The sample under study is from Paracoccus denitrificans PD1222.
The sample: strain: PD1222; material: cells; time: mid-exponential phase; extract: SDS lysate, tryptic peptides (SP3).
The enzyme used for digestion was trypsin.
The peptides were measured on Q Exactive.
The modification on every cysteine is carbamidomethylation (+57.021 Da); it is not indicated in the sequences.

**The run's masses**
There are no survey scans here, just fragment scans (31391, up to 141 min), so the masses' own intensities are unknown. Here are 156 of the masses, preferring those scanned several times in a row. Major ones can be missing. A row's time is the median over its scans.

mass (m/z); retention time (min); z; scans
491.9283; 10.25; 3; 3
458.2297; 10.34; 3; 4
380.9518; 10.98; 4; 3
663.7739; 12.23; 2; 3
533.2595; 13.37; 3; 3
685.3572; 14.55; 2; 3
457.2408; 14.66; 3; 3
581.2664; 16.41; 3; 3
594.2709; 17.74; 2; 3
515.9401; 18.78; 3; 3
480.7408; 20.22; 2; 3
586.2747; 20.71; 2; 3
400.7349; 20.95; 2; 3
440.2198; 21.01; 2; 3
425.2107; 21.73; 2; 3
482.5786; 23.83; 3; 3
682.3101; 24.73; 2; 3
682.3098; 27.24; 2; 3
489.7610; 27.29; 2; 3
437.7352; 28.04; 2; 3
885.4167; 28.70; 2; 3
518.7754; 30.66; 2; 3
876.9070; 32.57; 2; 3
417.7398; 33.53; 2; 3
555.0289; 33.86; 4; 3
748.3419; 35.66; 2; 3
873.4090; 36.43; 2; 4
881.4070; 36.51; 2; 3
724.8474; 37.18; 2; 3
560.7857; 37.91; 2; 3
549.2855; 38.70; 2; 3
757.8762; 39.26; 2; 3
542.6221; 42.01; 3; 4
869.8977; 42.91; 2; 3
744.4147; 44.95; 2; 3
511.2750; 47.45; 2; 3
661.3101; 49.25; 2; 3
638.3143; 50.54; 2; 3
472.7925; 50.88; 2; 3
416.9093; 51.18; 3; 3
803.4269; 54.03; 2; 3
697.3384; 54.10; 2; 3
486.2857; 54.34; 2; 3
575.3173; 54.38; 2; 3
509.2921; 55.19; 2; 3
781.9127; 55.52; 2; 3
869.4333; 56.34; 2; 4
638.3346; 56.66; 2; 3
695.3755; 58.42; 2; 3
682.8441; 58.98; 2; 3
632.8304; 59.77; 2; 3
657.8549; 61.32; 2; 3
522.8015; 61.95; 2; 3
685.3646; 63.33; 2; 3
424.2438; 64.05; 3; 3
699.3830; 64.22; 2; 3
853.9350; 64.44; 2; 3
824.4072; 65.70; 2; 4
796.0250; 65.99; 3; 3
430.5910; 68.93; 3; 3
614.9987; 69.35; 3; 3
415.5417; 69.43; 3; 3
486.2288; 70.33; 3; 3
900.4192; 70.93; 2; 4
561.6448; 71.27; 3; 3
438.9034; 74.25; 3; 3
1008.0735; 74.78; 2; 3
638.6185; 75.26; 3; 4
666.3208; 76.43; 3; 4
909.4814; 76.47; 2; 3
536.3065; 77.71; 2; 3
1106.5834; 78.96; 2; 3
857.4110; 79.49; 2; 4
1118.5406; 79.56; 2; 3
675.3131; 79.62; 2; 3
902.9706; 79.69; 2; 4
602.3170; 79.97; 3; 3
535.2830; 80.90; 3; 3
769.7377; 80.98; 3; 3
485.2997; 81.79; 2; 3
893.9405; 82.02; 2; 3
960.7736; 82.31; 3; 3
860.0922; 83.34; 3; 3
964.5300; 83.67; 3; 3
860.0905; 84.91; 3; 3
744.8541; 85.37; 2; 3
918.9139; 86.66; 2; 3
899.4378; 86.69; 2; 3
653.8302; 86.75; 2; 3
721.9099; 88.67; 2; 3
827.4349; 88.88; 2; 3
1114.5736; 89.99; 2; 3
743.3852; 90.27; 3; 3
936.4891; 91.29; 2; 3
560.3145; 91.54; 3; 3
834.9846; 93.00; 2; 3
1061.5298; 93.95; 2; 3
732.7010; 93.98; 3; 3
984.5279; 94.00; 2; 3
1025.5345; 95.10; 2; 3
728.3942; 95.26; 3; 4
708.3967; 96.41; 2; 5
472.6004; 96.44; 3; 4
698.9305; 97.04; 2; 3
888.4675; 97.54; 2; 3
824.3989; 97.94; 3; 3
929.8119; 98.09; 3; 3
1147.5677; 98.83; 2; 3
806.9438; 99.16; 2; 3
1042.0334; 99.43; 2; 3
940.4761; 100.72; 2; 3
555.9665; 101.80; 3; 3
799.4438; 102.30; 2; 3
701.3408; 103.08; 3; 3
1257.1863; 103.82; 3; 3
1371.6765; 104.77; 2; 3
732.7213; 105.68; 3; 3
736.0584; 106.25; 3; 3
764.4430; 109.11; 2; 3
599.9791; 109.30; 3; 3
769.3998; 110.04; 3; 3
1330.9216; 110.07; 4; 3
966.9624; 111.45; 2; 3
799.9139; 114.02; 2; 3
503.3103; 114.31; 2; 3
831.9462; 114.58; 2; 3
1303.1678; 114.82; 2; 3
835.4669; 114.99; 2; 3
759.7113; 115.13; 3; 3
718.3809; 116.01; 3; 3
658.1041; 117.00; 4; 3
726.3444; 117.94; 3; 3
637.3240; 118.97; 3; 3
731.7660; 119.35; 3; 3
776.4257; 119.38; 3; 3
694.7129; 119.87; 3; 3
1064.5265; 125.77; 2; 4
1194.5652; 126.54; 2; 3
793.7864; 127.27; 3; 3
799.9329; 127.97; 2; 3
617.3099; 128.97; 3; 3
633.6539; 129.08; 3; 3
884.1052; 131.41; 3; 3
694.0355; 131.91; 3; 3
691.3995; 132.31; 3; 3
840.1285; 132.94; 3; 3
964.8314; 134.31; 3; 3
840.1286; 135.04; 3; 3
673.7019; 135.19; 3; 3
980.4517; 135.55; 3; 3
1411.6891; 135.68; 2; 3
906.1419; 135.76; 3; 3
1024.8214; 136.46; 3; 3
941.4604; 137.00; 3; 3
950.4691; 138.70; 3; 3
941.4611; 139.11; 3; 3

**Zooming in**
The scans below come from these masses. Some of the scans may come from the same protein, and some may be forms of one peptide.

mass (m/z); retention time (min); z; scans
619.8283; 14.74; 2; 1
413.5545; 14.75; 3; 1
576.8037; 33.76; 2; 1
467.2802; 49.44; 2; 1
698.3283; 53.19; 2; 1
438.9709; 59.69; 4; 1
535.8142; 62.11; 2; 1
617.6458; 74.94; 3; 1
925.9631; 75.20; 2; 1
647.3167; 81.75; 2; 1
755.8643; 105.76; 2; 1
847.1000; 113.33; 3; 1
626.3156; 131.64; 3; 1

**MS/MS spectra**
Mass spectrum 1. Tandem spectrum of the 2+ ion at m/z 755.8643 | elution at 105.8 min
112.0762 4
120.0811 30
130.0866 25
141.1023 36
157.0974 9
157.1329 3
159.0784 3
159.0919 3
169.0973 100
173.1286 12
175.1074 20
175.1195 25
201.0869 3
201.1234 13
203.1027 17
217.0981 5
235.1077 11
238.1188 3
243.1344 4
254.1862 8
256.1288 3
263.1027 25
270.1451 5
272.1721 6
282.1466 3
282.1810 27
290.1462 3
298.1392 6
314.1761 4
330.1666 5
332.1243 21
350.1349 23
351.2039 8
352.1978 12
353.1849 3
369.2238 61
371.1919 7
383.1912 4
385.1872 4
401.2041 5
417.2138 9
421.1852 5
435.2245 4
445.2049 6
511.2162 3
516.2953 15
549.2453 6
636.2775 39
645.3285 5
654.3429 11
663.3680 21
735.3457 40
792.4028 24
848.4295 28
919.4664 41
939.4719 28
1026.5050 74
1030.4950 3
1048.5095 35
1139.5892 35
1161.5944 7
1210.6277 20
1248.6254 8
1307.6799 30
Fragment assignments:
imm(F): 120.0811
y1+: 175.1195
a2+: 235.1077
b2+: 263.1027
y2+: 290.1462
internal-SLE: 330.1666
b3-H2O+: 332.1243
b3+: 350.1349
internal-SLEA: 401.2041
y3+: 421.1852
b4-H2O+: 445.2049
y4+: 549.2453
y5+: 636.2775
y6+: 735.3457
y7+: 848.4295
y8+: 919.4664
y9-H2O+: 1030.4950
y9+: 1048.5095
y10+: 1161.5944
y11+: 1248.6254
Rank 1: FDSLEALVSQMDR
Estimated probability: 0.99
Protein: Riboflavin biosynthesis protein (Pden_3662, A1B885)
Apparently also in the isolation window: TTPAISFEFFPPR, 2+, precursor 755.39. Ions: b2+ 203.1027, y2+ 272.1721, y3+ 369.2238, b4+ 371.1919, y4+ 516.2953, y6+ 792.4028, y7+ 939.4719, y8+ 1026.5050, y9+ 1139.5892, y10+ 1210.6277, y11+ 1307.6799

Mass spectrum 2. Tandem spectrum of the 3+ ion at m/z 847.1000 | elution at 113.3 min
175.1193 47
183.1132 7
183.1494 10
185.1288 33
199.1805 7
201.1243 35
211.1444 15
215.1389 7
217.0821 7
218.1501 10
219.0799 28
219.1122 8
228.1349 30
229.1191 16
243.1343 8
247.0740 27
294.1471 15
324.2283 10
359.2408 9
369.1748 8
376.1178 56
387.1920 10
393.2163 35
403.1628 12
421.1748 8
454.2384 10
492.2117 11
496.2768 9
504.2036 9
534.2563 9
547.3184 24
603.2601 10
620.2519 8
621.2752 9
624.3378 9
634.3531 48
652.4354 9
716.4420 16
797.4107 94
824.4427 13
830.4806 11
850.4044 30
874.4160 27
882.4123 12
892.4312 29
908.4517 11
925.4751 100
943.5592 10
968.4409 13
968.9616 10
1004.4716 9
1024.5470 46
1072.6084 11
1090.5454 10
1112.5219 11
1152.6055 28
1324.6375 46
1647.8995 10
Fragment assignments:
y1+: 175.1193
internal-VT-H2O: 183.1132
internal-PL-CO: 183.1494
internal-AI: 185.1288
internal-VT: 201.1243
internal-PL: 211.1444
internal-VQ: 228.1349
internal-PLI: 324.2283
y3+: 359.2408
y8-H2O++: 454.2384
internal-PLIGD: 496.2768
y5+: 547.3184
b6-H2O+: 603.2601
b6+: 621.2752
y6+: 634.3531
y7+: 797.4107
y16++: 824.4427
b9-H2O+: 874.4160
b9+: 892.4312
y8-NH3+: 908.4517
y8+: 925.4751
y9+: 1024.5470
y11+: 1152.6055
y13+: 1324.6375
y16+: 1647.8995
Rank 1: EMGFGVTVAPLIGDGAVQYSSTAIR
Estimated probability: 0.90
Protein: Riboflavin biosynthesis protein (Pden_3662, A1B885)

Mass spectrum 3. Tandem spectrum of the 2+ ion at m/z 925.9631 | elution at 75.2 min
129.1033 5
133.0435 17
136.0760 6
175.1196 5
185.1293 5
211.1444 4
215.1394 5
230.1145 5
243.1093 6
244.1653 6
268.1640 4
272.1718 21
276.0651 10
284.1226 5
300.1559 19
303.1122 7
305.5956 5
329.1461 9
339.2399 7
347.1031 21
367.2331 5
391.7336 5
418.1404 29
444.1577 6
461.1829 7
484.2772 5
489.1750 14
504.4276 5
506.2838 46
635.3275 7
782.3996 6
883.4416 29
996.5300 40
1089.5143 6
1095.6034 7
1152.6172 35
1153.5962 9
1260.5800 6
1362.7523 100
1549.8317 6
Fragment assignments:
imm(C(cam)): 133.0435
y1+: 175.1196
internal-PL: 211.1444
internal-IT: 215.1394
internal-PLG: 268.1640
y2+: 272.1718
internal-CD: 276.0651
internal-DAP: 284.1226
b3+: 303.1122
internal-ACD: 347.1031
internal-PLGV: 367.2331
b4+: 418.1404
internal-CDAP: 444.1577
a5+: 461.1829
b5+: 489.1750
y4+: 506.2838
y5+: 635.3275
y6+: 782.3996
y7+: 883.4416
y8+: 996.5300
y9+: 1095.6034
y10+: 1152.6172
y12+: 1362.7523
Rank 1: AACDAPLGVITFEPHPR
Estimated probability: 0.99
Protein: Riboflavin biosynthesis protein (Pden_3662, A1B885)

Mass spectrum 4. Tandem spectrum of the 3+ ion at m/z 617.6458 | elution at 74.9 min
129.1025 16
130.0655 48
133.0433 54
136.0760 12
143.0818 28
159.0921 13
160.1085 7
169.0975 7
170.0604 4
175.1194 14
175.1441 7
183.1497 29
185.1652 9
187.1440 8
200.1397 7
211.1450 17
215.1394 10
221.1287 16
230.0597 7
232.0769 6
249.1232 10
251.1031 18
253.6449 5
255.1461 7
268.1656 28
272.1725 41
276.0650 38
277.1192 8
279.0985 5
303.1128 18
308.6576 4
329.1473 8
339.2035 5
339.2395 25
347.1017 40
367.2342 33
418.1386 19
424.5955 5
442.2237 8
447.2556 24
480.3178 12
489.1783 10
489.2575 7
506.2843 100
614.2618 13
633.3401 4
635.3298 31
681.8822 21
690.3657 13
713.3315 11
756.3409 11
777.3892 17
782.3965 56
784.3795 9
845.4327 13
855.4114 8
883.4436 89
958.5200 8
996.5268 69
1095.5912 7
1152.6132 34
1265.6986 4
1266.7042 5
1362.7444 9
Same neutral mass as scan 3, in a different charge state and at about the same time. Shared peaks include scan 3's y4+, y5+, y6+, y7+, y8+, y9+, y10+ and y12+.
Fragment assignments:
imm(C(cam)): 133.0433
b2+: 143.0818
internal-AP: 169.0975
y1+: 175.1194
internal-PL-CO: 183.1497
internal-IT-CO: 187.1440
internal-PL: 211.1450
internal-IT: 215.1394
internal-TF-CO: 221.1287
internal-AC: 232.0769
internal-TF: 249.1232
y4++: 253.6449
y2-NH3+: 255.1461
internal-PLG: 268.1656
y2+: 272.1725
internal-CD: 276.0650
internal-FE: 277.1192
b3+: 303.1128
internal-APLG: 339.2035
internal-ACD: 347.1017
internal-PLGV: 367.2342
b4+: 418.1386
y7++: 442.2237
internal-PLGVI: 480.3178
b5+: 489.1783
y4-NH3+: 489.2575
y4+: 506.2843
y5+: 635.3298
y12++: 681.8822
b8+: 756.3409
y6+: 782.3965
b9+: 855.4114
y7+: 883.4436
y8+: 996.5268
y9+: 1095.5912
y10+: 1152.6132
y11+: 1265.6986
y11+ 13C: 1266.7042
y12+: 1362.7444
Rank 1: AACDAPLGVITFEPHPR
Estimated probability: 0.99
Protein: Riboflavin biosynthesis protein (Pden_3662, A1B885)

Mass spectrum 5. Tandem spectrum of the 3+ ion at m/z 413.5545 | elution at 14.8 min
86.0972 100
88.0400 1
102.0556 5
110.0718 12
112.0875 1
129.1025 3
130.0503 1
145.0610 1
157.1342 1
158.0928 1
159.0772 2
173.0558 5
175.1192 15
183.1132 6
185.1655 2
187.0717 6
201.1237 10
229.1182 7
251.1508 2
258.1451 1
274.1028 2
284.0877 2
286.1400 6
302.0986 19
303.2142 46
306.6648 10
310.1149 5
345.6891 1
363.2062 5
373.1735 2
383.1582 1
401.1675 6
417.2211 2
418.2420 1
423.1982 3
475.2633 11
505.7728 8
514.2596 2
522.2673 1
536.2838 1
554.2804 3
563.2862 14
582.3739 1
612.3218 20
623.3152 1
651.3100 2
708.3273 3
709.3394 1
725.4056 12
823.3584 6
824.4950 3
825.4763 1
Fragment assignments:
imm(L/I): 86.0972
imm(D): 88.0400
imm(E): 102.0556
imm(H): 110.0718
imm(R-NH3): 112.0875
internal-DG-CO: 145.0610
y1-NH3+: 158.0928
internal-GE-CO: 159.0772
internal-DG: 173.0558
y1+: 175.1192
internal-GE: 187.0717
a2+: 201.1237
b2+: 229.1182
internal-LH: 251.1508
a3+: 258.1451
internal-DGE-H2O: 284.0877
b3+: 286.1400
internal-DGE: 302.0986
y2+: 303.2142
y5++: 306.6648
internal-HGD: 310.1149
y6++: 363.2062
internal-DGEV: 401.1675
y3+: 418.2420
internal-LHGD: 423.1982
y4+: 475.2633
y9++: 505.7728
y10-H2O++: 554.2804
y10++: 563.2862
y5+: 612.3218
y6+: 725.4056
Rank 1: IDGEVLHGDKR
Estimated probability: 0.99
Protein: Riboflavin biosynthesis protein (Pden_3662, A1B885)

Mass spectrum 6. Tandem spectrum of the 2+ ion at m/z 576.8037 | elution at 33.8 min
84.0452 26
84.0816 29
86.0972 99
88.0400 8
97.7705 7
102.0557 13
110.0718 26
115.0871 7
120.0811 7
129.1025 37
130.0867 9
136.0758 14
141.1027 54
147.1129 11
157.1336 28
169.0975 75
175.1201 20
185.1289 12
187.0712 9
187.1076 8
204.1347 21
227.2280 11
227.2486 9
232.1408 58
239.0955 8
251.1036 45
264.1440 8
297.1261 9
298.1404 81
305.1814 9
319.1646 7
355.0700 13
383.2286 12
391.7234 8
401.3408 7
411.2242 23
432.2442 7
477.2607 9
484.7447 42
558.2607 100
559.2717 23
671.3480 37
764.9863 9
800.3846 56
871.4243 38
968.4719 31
Fragment assignments:
imm(E-H2O): 84.0452
imm(L/I): 86.0972
imm(D): 88.0400
imm(E): 102.0557
internal-AP-CO: 141.1027
a2+: 157.1336
internal-AP: 169.0975
y1+: 175.1201
b2+: 185.1289
y2+: 232.1408
internal-PAE: 298.1404
internal-PAEL: 411.2242
y9++: 484.7447
y5+: 558.2607
y6+: 671.3480
y7+: 800.3846
y8+: 871.4243
y9+: 968.4719
Rank 1: LAPAELPNDGR
Estimated probability: 0.99
Protein: DUF4186 domain-containing protein (Pden_4689, A1BB56)

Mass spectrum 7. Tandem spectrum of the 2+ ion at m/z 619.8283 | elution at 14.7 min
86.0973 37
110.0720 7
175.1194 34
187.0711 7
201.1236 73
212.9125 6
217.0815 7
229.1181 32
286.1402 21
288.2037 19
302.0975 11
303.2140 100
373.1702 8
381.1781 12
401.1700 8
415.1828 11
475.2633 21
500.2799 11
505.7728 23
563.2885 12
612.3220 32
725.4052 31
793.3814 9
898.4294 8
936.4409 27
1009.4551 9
Same neutral mass as scan 5, at another charge and at about the same time. The peaks in common include that scan's b3+, y1+, y2+, y4+, y5+, y6+, y9++ and y10++.
Fragment assignments:
imm(L/I): 86.0973
imm(H): 110.0720
y1+: 175.1194
internal-GE: 187.0711
a2+: 201.1236
b2+: 229.1181
b3+: 286.1402
internal-DGE: 302.0975
y2+: 303.2140
internal-DGEV: 401.1700
b4+: 415.1828
y4+: 475.2633
y9++: 505.7728
y10++: 563.2885
y5+: 612.3220
y6+: 725.4052
b9+: 936.4409
Rank 1: IDGEVLHGDKR
Estimated probability: 0.99
Protein: Riboflavin biosynthesis protein (Pden_3662, A1B885)

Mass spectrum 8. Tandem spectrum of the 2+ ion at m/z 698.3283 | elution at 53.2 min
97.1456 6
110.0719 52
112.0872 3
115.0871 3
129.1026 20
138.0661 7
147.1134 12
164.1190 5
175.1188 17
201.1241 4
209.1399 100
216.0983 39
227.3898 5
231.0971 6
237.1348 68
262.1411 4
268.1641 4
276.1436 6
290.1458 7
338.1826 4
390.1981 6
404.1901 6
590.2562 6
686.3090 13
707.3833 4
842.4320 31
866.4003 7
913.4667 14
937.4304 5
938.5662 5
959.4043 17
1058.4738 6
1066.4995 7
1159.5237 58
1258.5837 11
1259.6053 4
Fragment assignments:
imm(H): 110.0719
imm(R-NH3): 112.0872
y1+: 175.1188
internal-VT: 201.1241
a2+: 209.1399
b2+: 237.1348
b3+: 338.1826
y5+: 686.3090
y8+: 959.4043
y9+: 1058.4738
y10+: 1159.5237
y11+: 1258.5837
Rank 1: HVTVGTDFCFGR
Estimated probability: 0.99
Protein: Riboflavin biosynthesis protein (Pden_3662, A1B885)

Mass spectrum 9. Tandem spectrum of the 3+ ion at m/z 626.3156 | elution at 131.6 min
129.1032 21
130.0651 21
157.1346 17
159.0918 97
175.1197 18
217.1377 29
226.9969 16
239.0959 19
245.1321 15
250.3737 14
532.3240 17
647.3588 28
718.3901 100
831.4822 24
Fragment assignments:
imm(W): 159.0918
y1+: 175.1197
a2+: 217.1377
b2+: 245.1321
y4+: 532.3240
y5+: 647.3588
y6+: 718.3901
y7+: 831.4822
Rank 1: MLSAEEQAWIADLLMR
Estimated probability: 0.90
Protein: DUF4186 domain-containing protein (Pden_4689, A1BB56)

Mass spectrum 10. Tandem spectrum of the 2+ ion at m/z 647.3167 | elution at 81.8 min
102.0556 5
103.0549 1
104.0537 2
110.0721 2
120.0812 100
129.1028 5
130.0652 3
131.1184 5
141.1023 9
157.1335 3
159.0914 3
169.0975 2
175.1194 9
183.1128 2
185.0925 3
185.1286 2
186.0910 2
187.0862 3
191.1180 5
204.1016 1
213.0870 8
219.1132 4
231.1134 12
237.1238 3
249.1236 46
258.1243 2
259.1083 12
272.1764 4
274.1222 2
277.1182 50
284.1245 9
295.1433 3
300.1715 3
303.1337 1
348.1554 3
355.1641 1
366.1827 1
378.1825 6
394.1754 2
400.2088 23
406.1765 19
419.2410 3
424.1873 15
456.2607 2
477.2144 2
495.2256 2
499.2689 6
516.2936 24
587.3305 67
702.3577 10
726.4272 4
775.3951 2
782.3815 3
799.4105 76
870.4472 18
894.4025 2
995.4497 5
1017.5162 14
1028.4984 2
Fragment assignments:
a1+: 102.0556
imm(F): 120.0812
internal-AP-CO: 141.1023
internal-AP: 169.0975
y1+: 175.1194
internal-PD-CO: 185.0925
internal-FA-CO: 191.1180
internal-PD: 213.0870
internal-FA: 219.1132
a2+: 249.1236
b2-H2O+: 259.1083
b2+: 277.1182
internal-APD: 284.1245
internal-FF: 295.1433
internal-APDA: 355.1641
internal-FFA: 366.1827
y7++: 400.2088
b3-H2O+: 406.1765
y3+: 419.2410
b3+: 424.1873
b4-H2O+: 477.2144
b4+: 495.2256
y4-NH3+: 499.2689
y4+: 516.2936
y5+: 587.3305
y6+: 702.3577
y7-NH3+: 782.3815
y7+: 799.4105
y8+: 870.4472
y9+: 1017.5162
Rank 1: EFFAPDAPPFR
Estimated probability: 0.99
Protein: Riboflavin biosynthesis protein (Pden_3662, A1B885)

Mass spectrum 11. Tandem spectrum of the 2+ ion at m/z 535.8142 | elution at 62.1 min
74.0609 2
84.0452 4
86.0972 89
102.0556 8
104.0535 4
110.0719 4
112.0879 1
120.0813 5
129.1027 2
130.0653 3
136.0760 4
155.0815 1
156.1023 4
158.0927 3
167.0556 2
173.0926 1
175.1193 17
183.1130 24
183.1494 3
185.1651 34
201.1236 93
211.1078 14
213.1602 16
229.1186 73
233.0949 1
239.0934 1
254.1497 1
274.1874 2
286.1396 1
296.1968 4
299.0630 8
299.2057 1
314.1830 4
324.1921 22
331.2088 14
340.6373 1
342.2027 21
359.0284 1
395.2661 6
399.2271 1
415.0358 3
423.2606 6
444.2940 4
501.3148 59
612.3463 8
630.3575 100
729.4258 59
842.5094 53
Fragment assignments:
imm(E-H2O): 84.0452
imm(L/I): 86.0972
a1+: 102.0556
imm(R-NH3): 112.0879
y1-NH3+: 158.0927
y1+: 175.1193
internal-VL-CO: 185.1651
a2+: 201.1236
b2-H2O+: 211.1078
internal-VL: 213.1602
b2+: 229.1186
y2+: 274.1874
internal-VEG: 286.1396
y3-NH3+: 314.1830
b3-H2O+: 324.1921
y3+: 331.2088
b3+: 342.2027
internal-LVEG: 399.2271
b4-H2O+: 423.2606
y4+: 444.2940
y5+: 501.3148
y6-H2O+: 612.3463
y6+: 630.3575
y7+: 729.4258
y8+: 842.5094
Rank 1: EVLVEGLGVR
Estimated probability: 0.99
Protein: Riboflavin biosynthesis protein (Pden_3662, A1B885)

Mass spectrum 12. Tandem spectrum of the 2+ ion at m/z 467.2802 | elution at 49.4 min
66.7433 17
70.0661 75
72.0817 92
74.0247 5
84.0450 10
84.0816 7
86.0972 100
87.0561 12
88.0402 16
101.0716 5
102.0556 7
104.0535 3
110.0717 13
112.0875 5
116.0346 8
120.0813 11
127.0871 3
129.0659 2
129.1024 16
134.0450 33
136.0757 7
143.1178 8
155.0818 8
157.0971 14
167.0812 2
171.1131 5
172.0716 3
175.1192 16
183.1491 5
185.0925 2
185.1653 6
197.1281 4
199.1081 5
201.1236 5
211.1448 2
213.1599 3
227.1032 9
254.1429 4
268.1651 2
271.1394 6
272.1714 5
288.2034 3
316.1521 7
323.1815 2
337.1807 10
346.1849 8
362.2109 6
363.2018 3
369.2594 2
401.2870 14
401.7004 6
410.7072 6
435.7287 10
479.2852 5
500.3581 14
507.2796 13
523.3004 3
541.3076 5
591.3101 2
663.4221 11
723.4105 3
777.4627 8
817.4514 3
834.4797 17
Fragment assignments:
imm(V): 72.0817
imm(L/I): 86.0972
imm(N): 87.0561
imm(R-NH3): 112.0875
a2+: 129.1024
imm(Y): 136.0757
b2+: 157.0971
internal-GN: 172.0716
y1+: 175.1192
internal-VL-CO: 185.1653
internal-VL: 213.1599
b3+: 271.1394
y2+: 288.2034
y3+: 401.2870
y4+: 500.3581
y5+: 663.4221
y6+: 777.4627
y7-NH3+: 817.4514
y7+: 834.4797
Rank 1: VGNYVLIR
Estimated probability: 0.99
Protein: Integral membrane protein (Pden_2280, A1B4C8)

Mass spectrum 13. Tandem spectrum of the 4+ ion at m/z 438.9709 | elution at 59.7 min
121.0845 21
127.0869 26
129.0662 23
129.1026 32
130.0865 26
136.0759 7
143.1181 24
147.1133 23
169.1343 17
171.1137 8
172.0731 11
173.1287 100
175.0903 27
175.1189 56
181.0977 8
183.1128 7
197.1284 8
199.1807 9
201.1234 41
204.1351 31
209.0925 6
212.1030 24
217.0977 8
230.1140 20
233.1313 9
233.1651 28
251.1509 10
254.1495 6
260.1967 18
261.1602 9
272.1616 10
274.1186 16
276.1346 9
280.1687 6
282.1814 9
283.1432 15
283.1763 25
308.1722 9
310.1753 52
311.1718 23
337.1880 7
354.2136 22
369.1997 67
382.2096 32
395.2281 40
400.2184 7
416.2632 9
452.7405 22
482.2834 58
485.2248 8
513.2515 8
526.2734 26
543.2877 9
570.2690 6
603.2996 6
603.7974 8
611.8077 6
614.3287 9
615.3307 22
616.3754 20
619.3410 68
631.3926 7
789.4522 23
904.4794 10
Fragment assignments:
b2+: 129.0662
internal-VA-CO: 143.1181
internal-VA: 171.1137
internal-GN: 172.0731
internal-TV-CO: 173.1287
y1+: 175.1189
internal-TV-H2O: 183.1128
internal-TV: 201.1234
b3-H2O+: 212.1030
b3+: 230.1140
y4-NH3++: 233.1313
internal-IH: 251.1509
internal-ATV-H2O: 254.1495
internal-ATV: 272.1616
internal-GIH: 308.1722
y5++: 310.1753
b4-H2O+: 311.1718
y3+: 369.1997
b5-H2O+: 382.2096
y7++: 395.2281
b5+: 400.2184
y8++: 452.7405
y4+: 482.2834
b6-H2O+: 513.2515
y9++: 526.2734
b7-H2O+: 570.2690
y11-NH3++: 603.2996
y11-NH3++ 13C: 603.7974
y11++: 611.8077
y5+: 619.3410
y7+: 789.4522
y8+: 904.4794
Rank 1: GATVAMGNFDGIHLGHR
Estimated probability: 0.99
Protein: Riboflavin biosynthesis protein (Pden_3662, A1B885)

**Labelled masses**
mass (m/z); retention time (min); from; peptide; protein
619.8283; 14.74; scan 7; IDGEVLHGDKR; Riboflavin biosynthesis protein (A1B885)
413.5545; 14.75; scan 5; IDGEVLHGDKR; Riboflavin biosynthesis protein (A1B885)
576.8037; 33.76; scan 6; LAPAELPNDGR; DUF4186 domain-containing protein (A1BB56)
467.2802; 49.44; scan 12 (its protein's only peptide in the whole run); VGNYVLIR; Integral membrane protein (A1B4C8) (rests on one peptide)
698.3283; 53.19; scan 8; HVTVGTDFCFGR; Riboflavin biosynthesis protein (A1B885)
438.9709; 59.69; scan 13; GATVAMGNFDGIHLGHR; Riboflavin biosynthesis protein (A1B885)
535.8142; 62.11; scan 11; EVLVEGLGVR; Riboflavin biosynthesis protein (A1B885)
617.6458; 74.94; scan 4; AACDAPLGVITFEPHPR; Riboflavin biosynthesis protein (A1B885)
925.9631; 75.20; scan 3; AACDAPLGVITFEPHPR; Riboflavin biosynthesis protein (A1B885)
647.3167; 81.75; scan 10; EFFAPDAPPFR; Riboflavin biosynthesis protein (A1B885)
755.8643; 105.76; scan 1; FDSLEALVSQMDR; Riboflavin biosynthesis protein (A1B885)
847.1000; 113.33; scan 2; EMGFGVTVAPLIGDGAVQYSSTAIR; Riboflavin biosynthesis protein (A1B885)
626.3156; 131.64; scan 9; MLSAEEQAWIADLLMR; DUF4186 domain-containing protein (A1BB56)

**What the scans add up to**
- Scans 1, 2, 3, 4, 5, 7, 8, 10, 11 and 13: 8 peptides of Riboflavin biosynthesis protein (Pden_3662, A1B885). These scans cover residues 16-32, 40-67, 106-127, 142-166, 187-197 and 285-297 of its 309 residues.
- Scans 6 and 9: 2 peptides of DUF4186 domain-containing protein (Pden_4689, A1BB56). These scans cover residues 74-84 and 119-134 of its 151 residues.